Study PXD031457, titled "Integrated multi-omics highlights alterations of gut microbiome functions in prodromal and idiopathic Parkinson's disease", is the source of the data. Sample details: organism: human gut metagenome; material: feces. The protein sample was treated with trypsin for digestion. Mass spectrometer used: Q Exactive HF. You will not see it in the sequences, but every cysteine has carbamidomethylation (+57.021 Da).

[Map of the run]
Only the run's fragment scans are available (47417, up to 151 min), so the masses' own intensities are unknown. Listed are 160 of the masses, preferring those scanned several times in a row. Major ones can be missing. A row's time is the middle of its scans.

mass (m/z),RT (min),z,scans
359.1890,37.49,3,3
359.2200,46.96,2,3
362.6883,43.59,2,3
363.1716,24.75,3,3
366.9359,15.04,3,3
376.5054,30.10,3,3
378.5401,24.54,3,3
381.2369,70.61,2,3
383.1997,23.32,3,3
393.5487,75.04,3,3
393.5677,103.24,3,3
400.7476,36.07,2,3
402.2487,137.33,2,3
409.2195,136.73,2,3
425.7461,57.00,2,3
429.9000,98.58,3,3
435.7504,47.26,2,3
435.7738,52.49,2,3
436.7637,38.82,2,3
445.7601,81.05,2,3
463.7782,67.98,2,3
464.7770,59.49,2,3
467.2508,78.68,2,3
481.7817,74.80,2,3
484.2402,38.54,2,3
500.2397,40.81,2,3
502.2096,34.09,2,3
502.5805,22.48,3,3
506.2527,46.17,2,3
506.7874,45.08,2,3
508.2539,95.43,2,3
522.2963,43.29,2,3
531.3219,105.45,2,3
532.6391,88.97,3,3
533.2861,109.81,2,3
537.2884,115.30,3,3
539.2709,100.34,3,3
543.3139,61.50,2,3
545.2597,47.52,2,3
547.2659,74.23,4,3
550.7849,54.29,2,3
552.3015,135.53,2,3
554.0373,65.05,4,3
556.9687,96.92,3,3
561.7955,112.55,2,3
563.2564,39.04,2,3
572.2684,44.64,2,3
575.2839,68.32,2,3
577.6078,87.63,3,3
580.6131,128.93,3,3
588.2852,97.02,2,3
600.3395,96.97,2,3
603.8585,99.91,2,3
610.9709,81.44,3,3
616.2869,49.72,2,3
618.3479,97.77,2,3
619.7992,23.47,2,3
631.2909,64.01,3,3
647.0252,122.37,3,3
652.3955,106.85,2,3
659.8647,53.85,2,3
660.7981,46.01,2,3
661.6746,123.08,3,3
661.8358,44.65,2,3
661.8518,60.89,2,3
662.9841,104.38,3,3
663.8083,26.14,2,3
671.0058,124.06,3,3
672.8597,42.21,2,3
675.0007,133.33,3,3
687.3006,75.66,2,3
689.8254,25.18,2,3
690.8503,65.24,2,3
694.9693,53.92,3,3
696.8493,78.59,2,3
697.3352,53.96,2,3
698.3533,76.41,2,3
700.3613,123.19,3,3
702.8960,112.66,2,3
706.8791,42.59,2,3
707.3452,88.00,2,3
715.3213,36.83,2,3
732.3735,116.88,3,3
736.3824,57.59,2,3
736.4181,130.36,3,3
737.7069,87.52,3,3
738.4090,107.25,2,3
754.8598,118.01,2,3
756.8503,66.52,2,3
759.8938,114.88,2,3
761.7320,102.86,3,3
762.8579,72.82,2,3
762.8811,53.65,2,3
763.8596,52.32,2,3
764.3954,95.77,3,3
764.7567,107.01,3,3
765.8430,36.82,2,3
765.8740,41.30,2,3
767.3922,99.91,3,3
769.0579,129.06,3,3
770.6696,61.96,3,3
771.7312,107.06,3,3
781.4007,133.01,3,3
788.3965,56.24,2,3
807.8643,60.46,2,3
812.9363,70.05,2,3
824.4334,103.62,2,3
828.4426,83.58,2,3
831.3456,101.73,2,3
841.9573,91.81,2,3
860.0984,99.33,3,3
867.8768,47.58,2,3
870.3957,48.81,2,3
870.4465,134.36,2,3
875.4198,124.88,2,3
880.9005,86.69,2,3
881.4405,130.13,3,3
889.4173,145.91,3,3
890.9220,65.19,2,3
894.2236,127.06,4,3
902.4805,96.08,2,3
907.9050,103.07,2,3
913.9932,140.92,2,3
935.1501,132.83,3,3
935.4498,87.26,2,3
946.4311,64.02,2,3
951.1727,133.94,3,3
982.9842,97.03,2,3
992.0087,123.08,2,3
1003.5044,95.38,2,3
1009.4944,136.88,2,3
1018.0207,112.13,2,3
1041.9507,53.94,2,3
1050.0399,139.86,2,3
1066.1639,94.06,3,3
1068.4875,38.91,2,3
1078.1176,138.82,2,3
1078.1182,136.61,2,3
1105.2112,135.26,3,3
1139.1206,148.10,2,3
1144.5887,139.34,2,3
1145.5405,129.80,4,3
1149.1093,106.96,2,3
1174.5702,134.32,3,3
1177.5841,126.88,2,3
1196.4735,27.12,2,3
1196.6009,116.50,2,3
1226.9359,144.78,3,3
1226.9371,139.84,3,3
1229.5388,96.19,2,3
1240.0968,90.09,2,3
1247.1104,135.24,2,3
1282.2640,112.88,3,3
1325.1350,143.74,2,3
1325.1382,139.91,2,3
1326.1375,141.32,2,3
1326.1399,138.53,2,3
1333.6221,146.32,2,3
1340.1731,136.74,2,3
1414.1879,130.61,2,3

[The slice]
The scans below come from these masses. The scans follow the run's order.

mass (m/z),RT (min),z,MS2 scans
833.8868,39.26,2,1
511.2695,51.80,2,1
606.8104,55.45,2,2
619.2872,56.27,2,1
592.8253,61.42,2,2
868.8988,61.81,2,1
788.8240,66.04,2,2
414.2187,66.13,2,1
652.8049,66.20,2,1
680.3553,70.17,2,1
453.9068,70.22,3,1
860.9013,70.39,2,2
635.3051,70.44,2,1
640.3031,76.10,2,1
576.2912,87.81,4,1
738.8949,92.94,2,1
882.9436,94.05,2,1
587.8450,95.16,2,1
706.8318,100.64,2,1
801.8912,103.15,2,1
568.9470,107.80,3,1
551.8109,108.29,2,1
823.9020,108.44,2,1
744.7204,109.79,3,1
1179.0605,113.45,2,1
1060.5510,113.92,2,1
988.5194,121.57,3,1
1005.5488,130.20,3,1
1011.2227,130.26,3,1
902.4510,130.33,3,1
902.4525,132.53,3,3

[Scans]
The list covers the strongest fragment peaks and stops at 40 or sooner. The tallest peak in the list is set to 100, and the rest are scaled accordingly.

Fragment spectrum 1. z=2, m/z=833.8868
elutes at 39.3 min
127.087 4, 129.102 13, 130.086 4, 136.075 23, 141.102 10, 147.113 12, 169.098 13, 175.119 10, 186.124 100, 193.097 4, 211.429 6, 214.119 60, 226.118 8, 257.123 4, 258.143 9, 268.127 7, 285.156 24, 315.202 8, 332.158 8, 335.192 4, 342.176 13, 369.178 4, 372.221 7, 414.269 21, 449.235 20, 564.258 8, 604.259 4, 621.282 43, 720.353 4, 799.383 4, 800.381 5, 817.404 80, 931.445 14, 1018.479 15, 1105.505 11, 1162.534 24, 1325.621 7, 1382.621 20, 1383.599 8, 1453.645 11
What each peak is: 186.124 -> a2 | 817.404 -> y8 | 214.119 -> b2 | 621.282 -> y6 | 1162.534 -> y12 | 285.156 -> b3 | 136.075 -> imm. Y | 449.235 -> y4 | 1382.621 -> y14 | 1018.479 -> y10 | 931.445 -> y9 | 342.176 -> b4 | 129.102 -> y1-H2O | 147.113 -> y1 | 1453.645 -> y15 | 1105.505 -> y11 | 564.258 -> y5 | 268.127 -> b3-NH3 | 800.381 -> y8-NH3 | 720.353 -> y7 | 799.383 -> y8-H2O | 130.086 -> y1-NH3 | 369.178 -> int PVGD | 604.259 -> y6-NH3 | 335.192 -> y3
Best candidate: NVAGYGSSNPVGDNSTK (99%)

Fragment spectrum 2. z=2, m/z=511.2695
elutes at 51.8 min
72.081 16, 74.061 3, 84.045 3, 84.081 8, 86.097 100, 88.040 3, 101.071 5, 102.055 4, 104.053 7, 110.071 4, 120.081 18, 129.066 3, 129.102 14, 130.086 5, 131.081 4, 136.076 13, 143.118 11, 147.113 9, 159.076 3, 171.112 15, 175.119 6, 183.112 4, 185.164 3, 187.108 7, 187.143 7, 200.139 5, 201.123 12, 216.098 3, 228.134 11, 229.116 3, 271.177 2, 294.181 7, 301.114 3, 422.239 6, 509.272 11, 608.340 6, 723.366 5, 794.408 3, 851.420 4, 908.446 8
What each peak is: 86.097 -> imm. L/I | 120.081 -> imm. F | 72.081 -> imm. V | 171.112 -> b2 | 129.102 -> y1-H2O | 509.272 -> y5 | 228.134 -> b3 | 143.118 -> a2 | 147.113 -> y1 | 908.446 -> y10 | 84.081 -> imm. K-NH3 | 294.181 -> y2 | 187.108 -> int VS | 608.340 -> y6 | 422.239 -> y4 | 130.086 -> y1-NH3 | 101.071 -> int GA-CO | 723.366 -> y7 | 200.139 -> a3 | 851.420 -> y9 | 301.114 -> int GGAD | 88.040 -> imm. D | 129.066 -> int GA | 794.408 -> y8 | 216.098 -> int SGA
Best candidate: LGGADVSGAFK (99%)

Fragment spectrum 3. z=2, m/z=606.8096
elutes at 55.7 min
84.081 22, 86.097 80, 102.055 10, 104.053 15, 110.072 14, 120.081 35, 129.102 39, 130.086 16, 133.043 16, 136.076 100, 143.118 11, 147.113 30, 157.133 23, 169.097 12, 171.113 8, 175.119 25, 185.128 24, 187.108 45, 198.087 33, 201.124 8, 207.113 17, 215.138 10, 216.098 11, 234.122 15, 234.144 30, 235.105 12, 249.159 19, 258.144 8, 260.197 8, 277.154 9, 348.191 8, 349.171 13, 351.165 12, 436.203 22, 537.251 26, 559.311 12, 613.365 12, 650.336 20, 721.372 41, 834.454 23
What each peak is: 136.076 -> imm. Y | 86.097 -> imm. L/I | 129.102 -> y1-H2O | 147.113 -> y1 | 537.251 -> y5 | 185.128 -> b2 | 157.133 -> a2 | 436.203 -> y4 | 84.081 -> imm. K-NH3 | 130.086 -> y1-NH3 | 349.171 -> y3 | 102.055 -> imm. E | 348.191 -> b3
Best candidate: ALYEKATSSDK (85%); or none of these (15%)

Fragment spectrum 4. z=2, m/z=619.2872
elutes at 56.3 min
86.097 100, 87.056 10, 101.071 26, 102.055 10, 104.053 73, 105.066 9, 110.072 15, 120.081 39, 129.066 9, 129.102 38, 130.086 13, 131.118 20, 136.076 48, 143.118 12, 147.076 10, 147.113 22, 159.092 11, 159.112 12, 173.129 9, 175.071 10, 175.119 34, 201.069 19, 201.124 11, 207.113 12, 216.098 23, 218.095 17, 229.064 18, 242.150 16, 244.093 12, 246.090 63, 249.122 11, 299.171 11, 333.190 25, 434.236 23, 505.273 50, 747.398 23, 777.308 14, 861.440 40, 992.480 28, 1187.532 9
What each peak is: 86.097 -> imm. L/I | 104.053 -> imm. M | 246.090 -> b2 | 505.273 -> y5 | 861.440 -> y8 | 175.119 -> y1 | 992.480 -> y9 | 333.190 -> y3 | 216.098 -> int NE-CO | 747.398 -> y7 | 434.236 -> y4 | 229.064 -> b2-NH3 | 218.095 -> a2 | 244.093 -> int NE | 87.056 -> imm. N | 102.055 -> imm. E
Best candidate: MNMNELATASR (99%)

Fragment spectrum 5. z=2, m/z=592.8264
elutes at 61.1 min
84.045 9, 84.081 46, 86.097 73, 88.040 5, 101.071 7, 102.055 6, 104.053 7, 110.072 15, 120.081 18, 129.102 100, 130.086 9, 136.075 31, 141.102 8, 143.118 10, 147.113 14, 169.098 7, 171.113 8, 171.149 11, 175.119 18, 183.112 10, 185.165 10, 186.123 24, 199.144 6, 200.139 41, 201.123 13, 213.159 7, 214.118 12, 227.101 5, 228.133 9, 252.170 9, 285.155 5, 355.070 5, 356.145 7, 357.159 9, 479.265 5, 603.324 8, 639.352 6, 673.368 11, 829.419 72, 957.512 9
What each peak is: 86.097 -> imm. L/I | 829.419 -> y6 | 84.081 -> imm. K-NH3 | 200.139 -> a2 | 175.119 -> y1 | 957.512 -> y7 | 84.045 -> imm. E-H2O | 228.133 -> b2 | 603.324 -> y4 | 356.145 -> int PEE | 102.055 -> imm. E | 479.265 -> y7²⁺
Best candidate: NLKPEEIWR (60%); or none of these (40%)

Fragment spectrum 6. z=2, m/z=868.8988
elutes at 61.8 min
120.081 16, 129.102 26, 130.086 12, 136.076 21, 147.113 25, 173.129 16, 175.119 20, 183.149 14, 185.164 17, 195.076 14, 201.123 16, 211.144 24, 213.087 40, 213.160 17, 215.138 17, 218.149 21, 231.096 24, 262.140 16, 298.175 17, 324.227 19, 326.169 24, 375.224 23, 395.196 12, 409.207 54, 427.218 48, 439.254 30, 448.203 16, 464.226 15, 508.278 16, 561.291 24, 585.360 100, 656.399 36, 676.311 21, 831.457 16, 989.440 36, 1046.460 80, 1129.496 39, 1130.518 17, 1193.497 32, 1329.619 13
What each peak is: 1046.460 -> y10 | 427.218 -> b4-H2O | 213.087 -> b2-H2O | 1129.496 -> y11-CH4SO | 989.440 -> y9 | 1193.497 -> y11 | 129.102 -> y1-H2O | 147.113 -> y1 | 231.096 -> b2 | 561.291 -> y5 | 326.169 -> b3-H2O | 218.149 -> y2 | 676.311 -> y6 | 215.138 -> int TI | 448.203 -> y4 | 201.123 -> y2-NH3 | 1329.619 -> y13-CH4SO | 130.086 -> y1-NH3
Best candidate: ETITVM[Oxidation]GPSEDLDDAK (99%)

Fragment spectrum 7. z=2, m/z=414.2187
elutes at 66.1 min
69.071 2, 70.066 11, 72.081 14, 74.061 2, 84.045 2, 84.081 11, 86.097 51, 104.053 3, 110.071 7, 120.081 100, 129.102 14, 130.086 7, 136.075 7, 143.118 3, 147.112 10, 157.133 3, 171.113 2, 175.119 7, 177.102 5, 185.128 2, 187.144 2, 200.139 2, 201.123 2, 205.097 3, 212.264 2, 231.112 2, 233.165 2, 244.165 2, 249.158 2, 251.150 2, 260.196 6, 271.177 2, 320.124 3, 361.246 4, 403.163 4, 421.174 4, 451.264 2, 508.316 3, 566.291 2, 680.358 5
What each peak is: 120.081 -> imm. F | 86.097 -> imm. L/I | 129.102 -> y1-H2O | 84.081 -> imm. K-NH3 | 147.112 -> y1 | 130.086 -> y1-NH3 | 260.196 -> y2 | 680.358 -> y6 | 177.102 -> a2 | 421.174 -> int GDFT | 361.246 -> y3 | 320.124 -> b3 | 508.316 -> y4 | 205.097 -> b2 | 74.061 -> imm. T
Best candidate: FGDFTLK (99%)

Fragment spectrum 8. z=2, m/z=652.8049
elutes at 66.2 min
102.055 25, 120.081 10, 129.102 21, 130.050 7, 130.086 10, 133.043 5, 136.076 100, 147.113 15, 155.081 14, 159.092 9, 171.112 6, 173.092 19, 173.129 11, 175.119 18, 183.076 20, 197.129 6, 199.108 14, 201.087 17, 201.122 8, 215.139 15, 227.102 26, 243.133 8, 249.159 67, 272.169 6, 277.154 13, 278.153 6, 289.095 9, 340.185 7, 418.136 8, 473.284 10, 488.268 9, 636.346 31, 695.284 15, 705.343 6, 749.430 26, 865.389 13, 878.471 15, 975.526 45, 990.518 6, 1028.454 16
What each peak is: 136.076 -> imm. Y | 249.159 -> a2 | 102.055 -> imm. E | 129.102 -> y1-H2O | 1028.454 -> y8 | 147.113 -> y1 | 695.284 -> y5 | 277.154 -> b2 | 865.389 -> y7 | 130.086 -> y1-NH3 | 418.136 -> int CQE | 278.153 -> y2 | 133.043 -> imm. C(cam)
Best candidate: YIYGICQEMK (99%)
Probable co-eluting peptide: EAEPEIYNAIR [z=2] - 175.119 -> y1 | 201.087 -> b2 | 473.284 -> y4 | 636.346 -> y5 | 749.430 -> y6 | 878.471 -> y7 | 975.526 -> y8

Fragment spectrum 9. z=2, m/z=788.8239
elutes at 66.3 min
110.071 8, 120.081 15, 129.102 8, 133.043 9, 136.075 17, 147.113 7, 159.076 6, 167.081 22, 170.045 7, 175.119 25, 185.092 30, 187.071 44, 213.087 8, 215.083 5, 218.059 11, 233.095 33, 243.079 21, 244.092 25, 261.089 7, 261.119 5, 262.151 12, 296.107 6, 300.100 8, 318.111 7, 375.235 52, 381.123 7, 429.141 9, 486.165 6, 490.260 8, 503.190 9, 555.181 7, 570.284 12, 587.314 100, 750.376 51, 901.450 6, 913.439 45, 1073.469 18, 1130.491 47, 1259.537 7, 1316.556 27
What each peak is: 587.314 -> y5 | 375.235 -> y3 | 750.376 -> y6 | 1130.491 -> y9 | 913.439 -> y7 | 187.071 -> int GE | 233.095 -> a2 | 185.092 -> int PD-CO | 1316.556 -> y11 | 244.092 -> int GEG | 175.119 -> y1 | 243.079 -> b2-H2O | 1073.469 -> y8 | 136.075 -> imm. Y | 570.284 -> y5-NH3 | 262.151 -> y2 | 218.059 -> int GC | 133.043 -> imm. C(cam) | 429.141 -> b4-H2O | 490.260 -> y4 | 213.087 -> int PD | 300.100 -> b3-H2O | 1259.537 -> y10 | 261.089 -> b2 | 318.111 -> b3 | 381.123 -> int GCY | 159.076 -> int GE-CO | 486.165 -> b5-H2O
Best candidate: EMGEGCYYPDLSR (99%)

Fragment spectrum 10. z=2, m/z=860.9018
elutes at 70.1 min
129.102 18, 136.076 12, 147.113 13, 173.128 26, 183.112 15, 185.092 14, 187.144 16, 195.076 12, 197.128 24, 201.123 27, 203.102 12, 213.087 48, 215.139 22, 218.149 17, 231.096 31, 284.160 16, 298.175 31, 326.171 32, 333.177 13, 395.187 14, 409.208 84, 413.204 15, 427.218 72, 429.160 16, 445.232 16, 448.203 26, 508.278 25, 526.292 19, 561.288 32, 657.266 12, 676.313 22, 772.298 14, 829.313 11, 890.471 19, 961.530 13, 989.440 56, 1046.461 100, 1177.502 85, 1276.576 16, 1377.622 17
Against scan 6, the neutral mass is about 15.99 Da lighter. Shared peaks include scan 6's b2, y1, y2, y4, y5, y6, y9 and y10. Moved by the same mass: that scan's y11 to 1177.502.
What each peak is: 1046.461 -> y10 | 1177.502 -> y11 | 427.218 -> b4-H2O | 989.440 -> y9 | 213.087 -> b2-H2O | 561.288 -> y5 | 326.171 -> b3-H2O | 231.096 -> b2 | 201.123 -> y2-NH3 | 448.203 -> y4 | 197.128 -> int TI-H2O | 215.139 -> int TI | 676.313 -> y6 | 526.292 -> b5-H2O | 129.102 -> y1-H2O | 218.149 -> y2 | 1377.622 -> y13 | 1276.576 -> y12 | 429.160 -> int PSED | 445.232 -> b4 | 187.144 -> int TI-CO | 185.092 -> int PS | 333.177 -> y3 | 147.113 -> y1 | 203.102 -> a2
Best candidate: ETITVMGPSEDLDDAK (99%)

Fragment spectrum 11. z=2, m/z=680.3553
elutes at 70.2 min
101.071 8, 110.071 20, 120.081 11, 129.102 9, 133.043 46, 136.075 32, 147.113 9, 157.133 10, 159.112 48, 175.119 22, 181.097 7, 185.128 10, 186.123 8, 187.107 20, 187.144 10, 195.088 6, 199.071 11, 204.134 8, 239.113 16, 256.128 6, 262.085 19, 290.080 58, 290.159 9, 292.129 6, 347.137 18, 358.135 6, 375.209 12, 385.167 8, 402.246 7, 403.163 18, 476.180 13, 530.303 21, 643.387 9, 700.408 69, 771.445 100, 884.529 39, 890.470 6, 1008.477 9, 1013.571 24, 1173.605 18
What each peak is: 771.445 -> y7 | 700.408 -> y6 | 290.080 -> int CE | 159.112 -> a2 | 133.043 -> imm. C(cam) | 884.529 -> y8 | 1013.571 -> y9 | 175.119 -> y1 | 530.303 -> y4 | 187.107 -> b2 | 262.085 -> int CE-CO | 1173.605 -> y10 | 403.163 -> int CEI | 347.137 -> b3 | 476.180 -> b4 | 157.133 -> int IA-CO | 185.128 -> int IA | 643.387 -> y5 | 101.071 -> imm. Q | 402.246 -> y3
Best candidate: SVCEIAGIQNIR (99%)

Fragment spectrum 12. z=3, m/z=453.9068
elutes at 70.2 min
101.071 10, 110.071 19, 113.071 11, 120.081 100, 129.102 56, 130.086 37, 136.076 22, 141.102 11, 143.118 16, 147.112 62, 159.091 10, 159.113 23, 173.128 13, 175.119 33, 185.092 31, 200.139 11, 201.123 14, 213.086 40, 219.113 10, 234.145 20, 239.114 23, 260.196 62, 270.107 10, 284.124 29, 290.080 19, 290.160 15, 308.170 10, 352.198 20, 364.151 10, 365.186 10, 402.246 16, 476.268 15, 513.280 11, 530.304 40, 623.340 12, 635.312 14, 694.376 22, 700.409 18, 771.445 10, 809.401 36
The same neutral mass as scan 11, at another charge and at about the same time. Shared peaks include that scan's y1, y3, y4, y6 and y7.
What each peak is: 530.304 -> y4 | 175.119 -> y1 | 159.113 -> a2 | 700.409 -> y6 | 402.246 -> y3 | 513.280 -> y4-NH3 | 101.071 -> imm. Q | 771.445 -> y7
Best candidate: SVCEIAGIQNIR (90%)

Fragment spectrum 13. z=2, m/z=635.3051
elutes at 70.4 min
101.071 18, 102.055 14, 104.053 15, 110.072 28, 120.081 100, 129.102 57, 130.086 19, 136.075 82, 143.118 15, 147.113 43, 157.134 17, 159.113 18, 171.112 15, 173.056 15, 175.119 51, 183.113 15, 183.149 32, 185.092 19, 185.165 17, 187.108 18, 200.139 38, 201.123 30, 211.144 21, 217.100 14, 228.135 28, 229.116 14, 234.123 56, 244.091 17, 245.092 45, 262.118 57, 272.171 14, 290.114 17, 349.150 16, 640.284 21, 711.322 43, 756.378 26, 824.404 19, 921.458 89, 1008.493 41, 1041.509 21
What each peak is: 120.081 -> imm. F | 921.458 -> y8 | 136.075 -> imm. Y | 262.118 -> b2 | 234.123 -> a2 | 175.119 -> y1 | 245.092 -> b2-NH3 | 711.322 -> y6 | 1008.493 -> y9 | 183.149 -> int PL-CO | 640.284 -> y5 | 211.144 -> int PL | 185.092 -> int SP | 824.404 -> y7 | 349.150 -> b3
Best candidate: NFSPLACAYAR (99%)

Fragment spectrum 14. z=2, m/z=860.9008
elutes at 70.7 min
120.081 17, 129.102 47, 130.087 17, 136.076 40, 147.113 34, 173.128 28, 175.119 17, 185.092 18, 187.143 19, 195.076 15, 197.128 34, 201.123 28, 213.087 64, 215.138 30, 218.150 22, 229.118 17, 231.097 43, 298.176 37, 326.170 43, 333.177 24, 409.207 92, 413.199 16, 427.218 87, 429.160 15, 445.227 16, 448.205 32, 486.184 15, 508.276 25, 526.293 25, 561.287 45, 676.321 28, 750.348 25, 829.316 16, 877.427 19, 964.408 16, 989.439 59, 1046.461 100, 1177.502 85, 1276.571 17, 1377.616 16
The same precursor as scan 10. The peaks in common include scan 10's y4, y5, y6, y9, y10, y11, y12 and y13.
What each peak is: 1046.461 -> y10 | 427.218 -> b4-H2O | 1177.502 -> y11 | 213.087 -> b2-H2O | 989.439 -> y9 | 129.102 -> y1-H2O | 561.287 -> y5 | 231.097 -> b2 | 326.170 -> b3-H2O | 147.113 -> y1 | 197.128 -> int TI-H2O | 448.205 -> y4 | 215.138 -> int TI | 201.123 -> y2-NH3 | 676.321 -> y6 | 333.177 -> y3 | 218.150 -> y2 | 187.143 -> int TI-CO | 185.092 -> int PS | 130.087 -> y1-NH3 | 229.118 -> int DL | 1276.571 -> y12 | 445.227 -> b4 | 1377.616 -> y13 | 429.160 -> int PSED
Best candidate: ETITVMGPSEDLDDAK (99%)

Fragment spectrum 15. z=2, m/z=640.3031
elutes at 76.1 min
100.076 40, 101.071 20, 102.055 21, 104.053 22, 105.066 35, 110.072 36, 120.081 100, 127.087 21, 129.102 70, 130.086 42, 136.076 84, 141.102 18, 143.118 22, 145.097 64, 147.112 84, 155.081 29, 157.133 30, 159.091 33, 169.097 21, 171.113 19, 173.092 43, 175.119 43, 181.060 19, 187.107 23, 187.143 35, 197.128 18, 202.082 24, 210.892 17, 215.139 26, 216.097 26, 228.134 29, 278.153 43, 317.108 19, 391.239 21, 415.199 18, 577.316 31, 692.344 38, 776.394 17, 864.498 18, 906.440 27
What each peak is: 147.112 -> y1 | 129.102 -> y1-H2O | 145.097 -> a2 | 173.092 -> b2 | 278.153 -> y2 | 130.086 -> y1-NH3 | 692.344 -> y5 | 159.091 -> imm. W | 577.316 -> y4 | 155.081 -> b2-H2O | 906.440 -> y7 | 104.053 -> imm. M | 391.239 -> y3 | 317.108 -> int SND | 415.199 -> int DWL
Best candidate: ATSNDVDWLMK (99%)

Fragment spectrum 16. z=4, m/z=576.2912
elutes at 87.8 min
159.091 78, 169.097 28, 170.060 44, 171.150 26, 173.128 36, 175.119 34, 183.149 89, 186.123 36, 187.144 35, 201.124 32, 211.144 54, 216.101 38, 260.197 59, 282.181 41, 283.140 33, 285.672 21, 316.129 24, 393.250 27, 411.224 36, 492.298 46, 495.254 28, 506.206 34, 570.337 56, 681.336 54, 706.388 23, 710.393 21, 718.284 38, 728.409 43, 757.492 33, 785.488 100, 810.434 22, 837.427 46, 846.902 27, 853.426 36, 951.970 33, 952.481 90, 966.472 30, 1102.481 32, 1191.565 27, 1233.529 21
What each peak is: 159.091 -> imm. W | 260.197 -> y2 | 681.336 -> y11²⁺ | 282.181 -> int PLA | 411.224 -> int PLAE | 951.970 -> y16²⁺ | 495.254 -> y7²⁺ | 846.902 -> y14²⁺ | 1191.565 -> y9 | 810.434 -> b8
Best candidate: VDGKPLAEMGLSDERWEEIK (90%)

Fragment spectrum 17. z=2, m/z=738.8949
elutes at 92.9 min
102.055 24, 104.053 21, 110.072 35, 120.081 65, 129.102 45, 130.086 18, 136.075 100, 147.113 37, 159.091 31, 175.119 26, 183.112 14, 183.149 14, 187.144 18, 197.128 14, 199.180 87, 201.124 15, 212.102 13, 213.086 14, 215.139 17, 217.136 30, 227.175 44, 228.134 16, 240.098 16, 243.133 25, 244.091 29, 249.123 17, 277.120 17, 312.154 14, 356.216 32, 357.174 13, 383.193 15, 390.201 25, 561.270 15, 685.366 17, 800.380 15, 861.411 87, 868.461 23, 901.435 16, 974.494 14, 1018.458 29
What each peak is: 199.180 -> a2 | 861.411 -> y8 | 120.081 -> imm. F | 129.102 -> y1-H2O | 227.175 -> b2 | 147.113 -> y1 | 356.216 -> b3 | 390.201 -> int IEF | 102.055 -> imm. E | 104.053 -> imm. M | 130.086 -> y1-NH3 | 974.494 -> y9
Best candidate: IIEFLPNGSMIDK (90%)

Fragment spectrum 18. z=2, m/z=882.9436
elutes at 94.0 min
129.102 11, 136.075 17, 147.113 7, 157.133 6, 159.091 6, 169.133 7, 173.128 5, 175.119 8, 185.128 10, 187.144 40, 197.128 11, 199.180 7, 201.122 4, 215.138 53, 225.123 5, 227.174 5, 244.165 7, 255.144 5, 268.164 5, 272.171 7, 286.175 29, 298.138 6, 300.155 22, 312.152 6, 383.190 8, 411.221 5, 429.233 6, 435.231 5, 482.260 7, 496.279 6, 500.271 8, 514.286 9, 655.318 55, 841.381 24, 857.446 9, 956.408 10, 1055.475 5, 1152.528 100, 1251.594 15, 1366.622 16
What each peak is: 1152.528 -> y10 | 655.318 -> y5 | 215.138 -> b2 | 187.144 -> a2 | 286.175 -> b3 | 841.381 -> y7 | 300.155 -> int ALD | 136.075 -> imm. Y | 1366.622 -> y12 | 1251.594 -> y11 | 197.128 -> b2-H2O | 185.128 -> int LA | 956.408 -> y8 | 514.286 -> b5 | 175.119 -> y1 | 383.190 -> int PVDA | 272.171 -> y2 | 312.152 -> int DVP | 157.133 -> int LA-CO | 496.279 -> b5-H2O | 435.231 -> y3 | 1055.475 -> y9 | 411.221 -> int DVPV | 268.164 -> b3-H2O | 255.144 -> y2-NH3
Best candidate: TLALDVPVDADGYYPR (99%)

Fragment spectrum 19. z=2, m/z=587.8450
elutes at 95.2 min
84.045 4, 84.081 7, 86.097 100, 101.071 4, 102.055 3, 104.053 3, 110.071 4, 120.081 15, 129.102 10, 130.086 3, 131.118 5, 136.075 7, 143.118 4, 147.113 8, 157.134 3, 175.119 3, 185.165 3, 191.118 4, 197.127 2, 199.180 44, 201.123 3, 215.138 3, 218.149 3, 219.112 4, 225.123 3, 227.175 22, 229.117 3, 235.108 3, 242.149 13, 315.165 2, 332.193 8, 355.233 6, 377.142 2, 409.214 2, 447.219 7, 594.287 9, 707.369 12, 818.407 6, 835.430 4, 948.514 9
What each peak is: 86.097 -> imm. L/I | 199.180 -> a2 | 227.175 -> b2 | 120.081 -> imm. F | 242.149 -> int LQ | 707.369 -> y6 | 129.102 -> y1-H2O | 948.514 -> y8 | 594.287 -> y5 | 332.193 -> y3 | 147.113 -> y1 | 84.081 -> imm. K-NH3 | 447.219 -> y4 | 818.407 -> y7-NH3 | 355.233 -> int ILQ | 84.045 -> imm. Q-NH3 | 835.430 -> y7 | 101.071 -> imm. Q | 130.086 -> y1-NH3 | 218.149 -> y2 | 201.123 -> y2-NH3 | 315.165 -> y3-NH3 | 409.214 -> y7-H2O²⁺
Best candidate: IILQLFDNAK (99%)

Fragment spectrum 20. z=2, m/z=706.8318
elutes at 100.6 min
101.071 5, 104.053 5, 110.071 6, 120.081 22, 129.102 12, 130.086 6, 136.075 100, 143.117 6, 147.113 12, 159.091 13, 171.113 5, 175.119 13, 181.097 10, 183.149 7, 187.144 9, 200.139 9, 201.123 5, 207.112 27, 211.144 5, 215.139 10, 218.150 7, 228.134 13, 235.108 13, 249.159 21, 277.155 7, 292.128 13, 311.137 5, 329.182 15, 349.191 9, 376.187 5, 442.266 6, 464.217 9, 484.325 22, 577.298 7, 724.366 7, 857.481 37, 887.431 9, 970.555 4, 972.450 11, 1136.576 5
What each peak is: 136.075 -> imm. Y | 207.112 -> a2 | 120.081 -> imm. F | 292.128 -> int YQ | 235.108 -> b2 | 129.102 -> y1-H2O | 147.113 -> y1 | 887.431 -> y7 | 200.139 -> y2-H2O | 464.217 -> y4 | 349.191 -> y3 | 218.150 -> y2 | 724.366 -> y6 | 577.298 -> y5 | 130.086 -> y1-NH3 | 201.123 -> y2-NH3 | 376.187 -> int FID | 104.053 -> imm. M | 101.071 -> imm. Q | 311.137 -> int YF
Best candidate: AYYQYFIDMAK (99%)

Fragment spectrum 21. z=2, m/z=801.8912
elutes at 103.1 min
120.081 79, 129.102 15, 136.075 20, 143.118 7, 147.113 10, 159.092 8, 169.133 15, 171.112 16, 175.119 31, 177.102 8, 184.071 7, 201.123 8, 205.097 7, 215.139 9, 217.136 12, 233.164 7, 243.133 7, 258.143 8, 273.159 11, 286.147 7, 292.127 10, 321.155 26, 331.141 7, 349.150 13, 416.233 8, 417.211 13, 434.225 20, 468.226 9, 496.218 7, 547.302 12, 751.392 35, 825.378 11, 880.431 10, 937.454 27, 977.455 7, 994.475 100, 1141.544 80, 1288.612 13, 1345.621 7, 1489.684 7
What each peak is: 994.475 -> y9 | 1141.544 -> y10 | 120.081 -> imm. F | 751.392 -> y6 | 175.119 -> y1 | 937.454 -> y8 | 171.112 -> b2 | 349.150 -> int GSGF | 1288.612 -> y11 | 547.302 -> y4 | 880.431 -> y7 | 292.127 -> int SGF | 258.143 -> b3 | 177.102 -> int GF-CO | 143.118 -> a2 | 205.097 -> int GF | 286.147 -> y2-NH3 | 1489.684 -> y14 | 977.455 -> y9-NH3
Best candidate: IGSGFFGGEGFIMQR (99%)

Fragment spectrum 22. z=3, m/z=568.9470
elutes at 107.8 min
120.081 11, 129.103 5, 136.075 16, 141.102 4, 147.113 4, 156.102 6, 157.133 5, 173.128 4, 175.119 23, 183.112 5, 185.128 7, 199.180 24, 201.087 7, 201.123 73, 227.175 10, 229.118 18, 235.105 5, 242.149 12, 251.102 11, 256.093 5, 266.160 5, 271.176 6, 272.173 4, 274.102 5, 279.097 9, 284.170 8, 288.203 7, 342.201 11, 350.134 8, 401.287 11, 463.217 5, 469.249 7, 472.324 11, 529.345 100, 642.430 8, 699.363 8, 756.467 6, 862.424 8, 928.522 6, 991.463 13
What each peak is: 201.123 -> a2 | 229.118 -> b2 | 136.075 -> imm. Y | 991.463 -> y8 | 342.201 -> b3 | 284.170 -> y2 | 862.424 -> y7 | 699.363 -> y6 | 469.249 -> y4 | 129.103 -> y1-H2O | 256.093 -> int ADS-H2O | 274.102 -> int ADS | 266.160 -> y2-H2O | 147.113 -> y1
Best candidate: DIIADSVEYMVNAHK (99%)

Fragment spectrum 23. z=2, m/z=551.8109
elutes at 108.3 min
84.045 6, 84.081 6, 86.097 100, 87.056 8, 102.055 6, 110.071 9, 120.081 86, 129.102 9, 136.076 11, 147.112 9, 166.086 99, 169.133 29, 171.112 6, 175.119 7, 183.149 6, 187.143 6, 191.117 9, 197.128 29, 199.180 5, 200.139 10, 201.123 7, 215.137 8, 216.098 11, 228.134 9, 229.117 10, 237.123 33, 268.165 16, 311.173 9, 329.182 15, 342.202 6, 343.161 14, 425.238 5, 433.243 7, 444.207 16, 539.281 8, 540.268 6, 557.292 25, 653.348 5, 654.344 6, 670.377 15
What each peak is: 86.097 -> imm. L/I | 166.086 -> y1 | 120.081 -> imm. F | 237.123 -> y2 | 197.128 -> b2-H2O | 557.292 -> b5 | 444.207 -> int TNID | 268.165 -> int PVA | 329.182 -> b3 | 670.377 -> b6 | 343.161 -> int NID | 216.098 -> int TN | 200.139 -> int NI-CO | 229.117 -> int ID | 311.173 -> b3-H2O | 228.134 -> int NI | 215.137 -> b2 | 87.056 -> imm. N | 539.281 -> b5-H2O | 201.123 -> int ID-CO | 433.243 -> y4 | 342.202 -> int IDI | 187.143 -> a2 | 540.268 -> b5-NH3 | 171.112 -> int VA | 425.238 -> b4-NH3 | 653.348 -> b6-NH3
Best candidate: ITNIDIPVAF (99%)

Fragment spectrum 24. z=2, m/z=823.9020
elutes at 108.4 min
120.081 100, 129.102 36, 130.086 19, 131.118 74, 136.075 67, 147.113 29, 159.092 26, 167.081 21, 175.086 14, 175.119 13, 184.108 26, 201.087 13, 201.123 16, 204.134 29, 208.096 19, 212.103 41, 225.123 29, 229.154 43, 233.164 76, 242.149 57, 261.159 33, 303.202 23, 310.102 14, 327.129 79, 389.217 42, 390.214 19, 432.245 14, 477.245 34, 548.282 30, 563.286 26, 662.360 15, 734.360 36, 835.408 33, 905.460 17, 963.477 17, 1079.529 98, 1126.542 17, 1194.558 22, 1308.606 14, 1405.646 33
What each peak is: 120.081 -> imm. F | 1079.529 -> y9 | 327.129 -> int PND | 242.149 -> b2 | 212.103 -> int PN | 734.360 -> y6 | 129.102 -> y1-H2O | 477.245 -> y4 | 1405.646 -> y12 | 835.408 -> y7 | 548.282 -> y5 | 147.113 -> y1 | 225.123 -> b2-NH3 | 159.092 -> imm. W | 184.108 -> int PN-CO | 1194.558 -> y10 | 130.086 -> y1-NH3 | 390.214 -> y3 | 1308.606 -> y11
Best candidate: LQPNDPFTWASGWK (99%)

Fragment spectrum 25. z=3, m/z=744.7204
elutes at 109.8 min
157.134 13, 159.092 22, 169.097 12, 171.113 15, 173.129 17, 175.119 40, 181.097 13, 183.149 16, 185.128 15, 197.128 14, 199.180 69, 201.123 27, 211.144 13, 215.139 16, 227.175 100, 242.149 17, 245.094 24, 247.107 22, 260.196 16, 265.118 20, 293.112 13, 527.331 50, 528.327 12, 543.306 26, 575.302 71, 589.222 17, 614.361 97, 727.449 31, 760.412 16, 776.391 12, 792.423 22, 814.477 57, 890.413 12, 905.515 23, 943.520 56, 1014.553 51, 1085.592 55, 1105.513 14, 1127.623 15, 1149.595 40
What each peak is: 614.361 -> y6 | 814.477 -> y8 | 943.520 -> y9 | 1014.553 -> y10 | 527.331 -> y5 | 175.119 -> y1 | 727.449 -> y7 | 265.118 -> a2 | 589.222 -> b5-H2O | 1105.513 -> b10 | 293.112 -> b2
Best candidate: EYEQGVTGLQIAESISPALAR (90%)

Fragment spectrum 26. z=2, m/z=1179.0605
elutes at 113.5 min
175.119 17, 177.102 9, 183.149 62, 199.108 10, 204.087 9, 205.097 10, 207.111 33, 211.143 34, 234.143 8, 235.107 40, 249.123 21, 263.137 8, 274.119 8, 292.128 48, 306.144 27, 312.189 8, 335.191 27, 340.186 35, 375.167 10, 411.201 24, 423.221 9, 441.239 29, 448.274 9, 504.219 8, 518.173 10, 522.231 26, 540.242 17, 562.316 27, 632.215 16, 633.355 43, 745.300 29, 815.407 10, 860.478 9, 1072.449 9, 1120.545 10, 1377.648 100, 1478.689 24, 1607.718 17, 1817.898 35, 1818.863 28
What each peak is: 1377.648 -> y12 | 183.149 -> int PI-CO | 292.128 -> b3 | 633.355 -> y6 | 235.107 -> b2 | 340.186 -> int PIE | 211.143 -> int PI | 207.111 -> a2 | 745.300 -> int PCMENI | 562.316 -> y5 | 335.191 -> y3 | 306.144 -> int GFT | 522.231 -> b5-H2O | 1478.689 -> y13 | 249.123 -> int FT | 540.242 -> b5 | 1607.718 -> y14 | 632.215 -> int PCMEN | 199.108 -> int TP | 205.097 -> int FG | 518.173 -> int PCME | 860.478 -> y8 | 448.274 -> y4 | 177.102 -> int FG-CO | 234.143 -> y2 | 274.119 -> b3-H2O | 312.189 -> int TPI
Best candidate: SFGFTPIETPCMENIANLTSK (99%)

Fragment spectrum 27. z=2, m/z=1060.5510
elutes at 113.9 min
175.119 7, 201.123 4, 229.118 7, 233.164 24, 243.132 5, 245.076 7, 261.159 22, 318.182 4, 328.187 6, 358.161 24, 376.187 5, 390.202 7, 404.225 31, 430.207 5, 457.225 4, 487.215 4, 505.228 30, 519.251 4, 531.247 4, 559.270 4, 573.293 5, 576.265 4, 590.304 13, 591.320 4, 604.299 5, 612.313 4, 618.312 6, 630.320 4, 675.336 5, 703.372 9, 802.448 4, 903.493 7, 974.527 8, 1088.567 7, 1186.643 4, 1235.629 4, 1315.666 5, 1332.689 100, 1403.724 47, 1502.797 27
What each peak is: 1332.689 -> y12 | 1403.724 -> y13 | 404.225 -> y3 | 505.228 -> b4 | 1502.797 -> y14 | 233.164 -> a2 | 358.161 -> int LED | 261.159 -> b2 | 703.372 -> y6 | 974.527 -> y9 | 175.119 -> y1 | 390.202 -> b3 | 1088.567 -> y10 | 245.076 -> int ED | 229.118 -> int DI | 903.493 -> y8 | 328.187 -> int DIV | 618.312 -> b5 | 1315.666 -> y12-NH3 | 430.207 -> int APFN | 243.132 -> int LE | 630.320 -> int PFNATV | 201.123 -> int TV | 1235.629 -> y11 | 519.251 -> y4 | 457.225 -> int EDIV | 487.215 -> b4-H2O
Best candidate: FLEDIVAPFNATVIADQTR (99%)

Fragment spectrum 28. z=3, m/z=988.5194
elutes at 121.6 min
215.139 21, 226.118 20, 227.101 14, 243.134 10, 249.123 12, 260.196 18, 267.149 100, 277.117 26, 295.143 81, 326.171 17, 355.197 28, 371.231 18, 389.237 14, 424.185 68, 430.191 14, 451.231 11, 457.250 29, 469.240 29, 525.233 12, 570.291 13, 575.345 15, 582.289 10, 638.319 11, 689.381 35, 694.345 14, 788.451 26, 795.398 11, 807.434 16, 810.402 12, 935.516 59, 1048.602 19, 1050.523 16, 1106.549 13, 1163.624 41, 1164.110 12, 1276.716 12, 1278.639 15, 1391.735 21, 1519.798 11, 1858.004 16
What each peak is: 267.149 -> a2 | 295.143 -> b2 | 424.185 -> b3 | 935.516 -> y8 | 1163.624 -> y10 | 689.381 -> y6 | 469.240 -> int PEKN | 355.197 -> int PEK | 277.117 -> int FE | 788.451 -> y7 | 215.139 -> int IT | 1391.735 -> y12 | 226.118 -> int PQ | 1048.602 -> y9 | 371.231 -> y3-H2O | 260.196 -> y2 | 1858.004 -> y16 | 575.345 -> y5 | 227.101 -> int PE | 430.191 -> int NSVE | 389.237 -> y3 | 1106.549 -> b9 | 249.123 -> int FE-CO | 1276.716 -> y11 | 638.319 -> b5 | 1519.798 -> y13 | 243.134 -> int EI | 582.289 -> int PQLQD
Best candidate: FFEITPEKNPQLQDLDIFVNSVEIK (99%)

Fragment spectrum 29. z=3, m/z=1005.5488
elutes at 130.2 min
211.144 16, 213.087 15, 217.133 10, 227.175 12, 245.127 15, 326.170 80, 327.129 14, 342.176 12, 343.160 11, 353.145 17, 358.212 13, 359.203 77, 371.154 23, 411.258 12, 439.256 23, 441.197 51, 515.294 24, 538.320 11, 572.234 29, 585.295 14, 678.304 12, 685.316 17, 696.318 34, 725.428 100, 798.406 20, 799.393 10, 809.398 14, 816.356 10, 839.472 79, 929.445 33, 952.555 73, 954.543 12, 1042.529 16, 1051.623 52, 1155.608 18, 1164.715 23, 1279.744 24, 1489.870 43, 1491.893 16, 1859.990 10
What each peak is: 725.428 -> y7 | 326.170 -> int PVE | 839.472 -> y8 | 359.203 -> y3 | 952.555 -> y9 | 1051.623 -> y10 | 441.197 -> int PVED | 1489.870 -> y14 | 572.234 -> int PVEDM | 515.294 -> y5 | 1279.744 -> y12 | 1164.715 -> y11 | 371.154 -> int PDGT | 439.256 -> int LPVE | 798.406 -> b7 | 1155.608 -> b10 | 211.144 -> int LP | 1042.529 -> b9 | 245.127 -> int PF | 213.087 -> int PD | 358.212 -> int PFL | 227.175 -> b2 | 342.176 -> y3-NH3 | 538.320 -> int PLDIV | 217.133 -> int PF-CO
Best candidate: ILPVEDMPFLPDGTPLDIVLNPLGVPSR (90%)

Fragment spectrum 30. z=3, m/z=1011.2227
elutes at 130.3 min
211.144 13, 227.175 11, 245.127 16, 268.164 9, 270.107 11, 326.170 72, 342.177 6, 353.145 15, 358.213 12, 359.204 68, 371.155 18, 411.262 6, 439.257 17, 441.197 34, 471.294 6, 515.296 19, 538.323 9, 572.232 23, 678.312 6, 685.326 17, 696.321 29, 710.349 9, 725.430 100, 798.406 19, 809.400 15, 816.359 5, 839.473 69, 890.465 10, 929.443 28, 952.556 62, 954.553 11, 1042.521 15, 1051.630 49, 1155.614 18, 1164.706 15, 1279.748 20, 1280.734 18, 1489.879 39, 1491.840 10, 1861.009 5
What each peak is: 725.430 -> y7 | 326.170 -> int PVE | 839.473 -> y8 | 359.204 -> y3 | 952.556 -> y9 | 1051.630 -> y10 | 1489.879 -> y14 | 441.197 -> int PVED | 1279.748 -> y12 | 798.406 -> b7 | 515.296 -> y5 | 1155.614 -> b10 | 371.155 -> int DGTP | 439.257 -> int LPVE | 245.127 -> y2-NH3 | 1164.706 -> y11 | 1042.521 -> b9 | 211.144 -> int LP | 358.213 -> int PFL | 227.175 -> b2 | 268.164 -> int PLG | 538.323 -> int PLDIV | 342.177 -> y3-NH3
Best candidate: ILPVEDMPFLP[Oxidation]DGTPLDIVLNPLGVPSR via the M+1 peak (85%); or none of these (15%)

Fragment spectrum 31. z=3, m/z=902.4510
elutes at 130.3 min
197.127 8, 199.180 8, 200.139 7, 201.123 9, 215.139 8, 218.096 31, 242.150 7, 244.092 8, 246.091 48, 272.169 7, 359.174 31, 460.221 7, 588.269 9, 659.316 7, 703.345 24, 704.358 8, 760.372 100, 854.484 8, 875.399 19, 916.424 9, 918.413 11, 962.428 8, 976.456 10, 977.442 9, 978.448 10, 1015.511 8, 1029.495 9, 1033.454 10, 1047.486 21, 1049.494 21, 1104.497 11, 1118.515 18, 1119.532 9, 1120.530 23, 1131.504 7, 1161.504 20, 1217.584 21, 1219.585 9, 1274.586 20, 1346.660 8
What each peak is: 246.091 -> b2 | 359.174 -> b3 | 218.096 -> a2 | 1120.530 -> y11 | 1049.494 -> y10 | 1161.504 -> b12 | 1274.586 -> b13 | 918.413 -> b9 | 1033.454 -> b10 | 588.269 -> b6 | 244.092 -> int DGA | 1015.511 -> y20-NH3²⁺ | 659.316 -> b7 | 460.221 -> b4 | 242.150 -> int GAI
Best candidate: NMITGAAQMDGAILVVAATDGVMAQTR (90%)

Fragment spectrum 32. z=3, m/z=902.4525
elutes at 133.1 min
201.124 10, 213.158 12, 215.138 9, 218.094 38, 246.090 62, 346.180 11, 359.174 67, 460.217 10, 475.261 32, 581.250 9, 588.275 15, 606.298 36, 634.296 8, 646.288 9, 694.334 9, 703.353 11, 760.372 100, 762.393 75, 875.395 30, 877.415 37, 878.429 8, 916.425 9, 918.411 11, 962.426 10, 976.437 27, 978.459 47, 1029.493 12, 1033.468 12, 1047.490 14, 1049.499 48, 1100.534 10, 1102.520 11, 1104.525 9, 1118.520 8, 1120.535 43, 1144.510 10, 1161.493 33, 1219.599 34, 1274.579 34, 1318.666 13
Same precursor as scan 31, but 3 min later. Shared peaks include scan 31's b3, b4, b6, b9, b12, b13, y10 and y11.
What each peak is: 762.393 -> y7 | 359.174 -> b3 | 246.090 -> b2 | 1049.499 -> y10 | 978.459 -> y9 | 1120.535 -> y11 | 218.094 -> a2 | 877.415 -> y8 | 606.298 -> y5 | 1219.599 -> y12 | 1274.579 -> b13 | 1161.493 -> b12 | 475.261 -> y4 | 588.275 -> b6 | 1318.666 -> y13 | 213.158 -> int LV | 1102.520 -> y11-H2O | 346.180 -> int MIT | 918.411 -> b9 | 460.217 -> b4 | 215.138 -> int IT
Best candidate: NMITGAAQMDGAILVVAATDGVMAQTR (99%)

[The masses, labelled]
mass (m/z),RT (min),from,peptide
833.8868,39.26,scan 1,NVAGYGSSNPVGDNSTK
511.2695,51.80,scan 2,LGGADVSGAFK
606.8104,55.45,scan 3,ALYEKATSSDK
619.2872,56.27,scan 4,MNMNELATASR
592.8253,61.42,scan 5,NLKPEEIWR (uncertain)
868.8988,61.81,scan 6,ETITVM[Oxidation]GPSEDLDDAK
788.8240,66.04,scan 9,EMGEGCYYPDLSR
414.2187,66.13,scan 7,FGDFTLK
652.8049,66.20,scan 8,YIYGICQEMK
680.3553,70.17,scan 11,SVCEIAGIQNIR
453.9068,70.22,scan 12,SVCEIAGIQNIR
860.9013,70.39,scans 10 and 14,ETITVMGPSEDLDDAK
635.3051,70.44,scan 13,NFSPLACAYAR
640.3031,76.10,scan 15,ATSNDVDWLMK
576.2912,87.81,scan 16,VDGKPLAEMGLSDERWEEIK
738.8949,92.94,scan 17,IIEFLPNGSMIDK
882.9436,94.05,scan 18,TLALDVPVDADGYYPR
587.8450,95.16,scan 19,IILQLFDNAK
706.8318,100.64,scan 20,AYYQYFIDMAK
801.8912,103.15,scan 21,IGSGFFGGEGFIMQR
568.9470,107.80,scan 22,DIIADSVEYMVNAHK
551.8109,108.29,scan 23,ITNIDIPVAF
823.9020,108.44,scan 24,LQPNDPFTWASGWK
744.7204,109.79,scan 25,EYEQGVTGLQIAESISPALAR
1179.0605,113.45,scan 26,SFGFTPIETPCMENIANLTSK
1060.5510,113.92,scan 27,FLEDIVAPFNATVIADQTR
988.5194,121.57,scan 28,FFEITPEKNPQLQDLDIFVNSVEIK
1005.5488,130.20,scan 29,ILPVEDMPFLPDGTPLDIVLNPLGVPSR
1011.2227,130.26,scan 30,ILPVEDMPFLP[Oxidation]DGTPLDIVLNPLGVPSR via the M+1 peak
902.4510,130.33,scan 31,NMITGAAQMDGAILVVAATDGVMAQTR
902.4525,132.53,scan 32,NMITGAAQMDGAILVVAATDGVMAQTR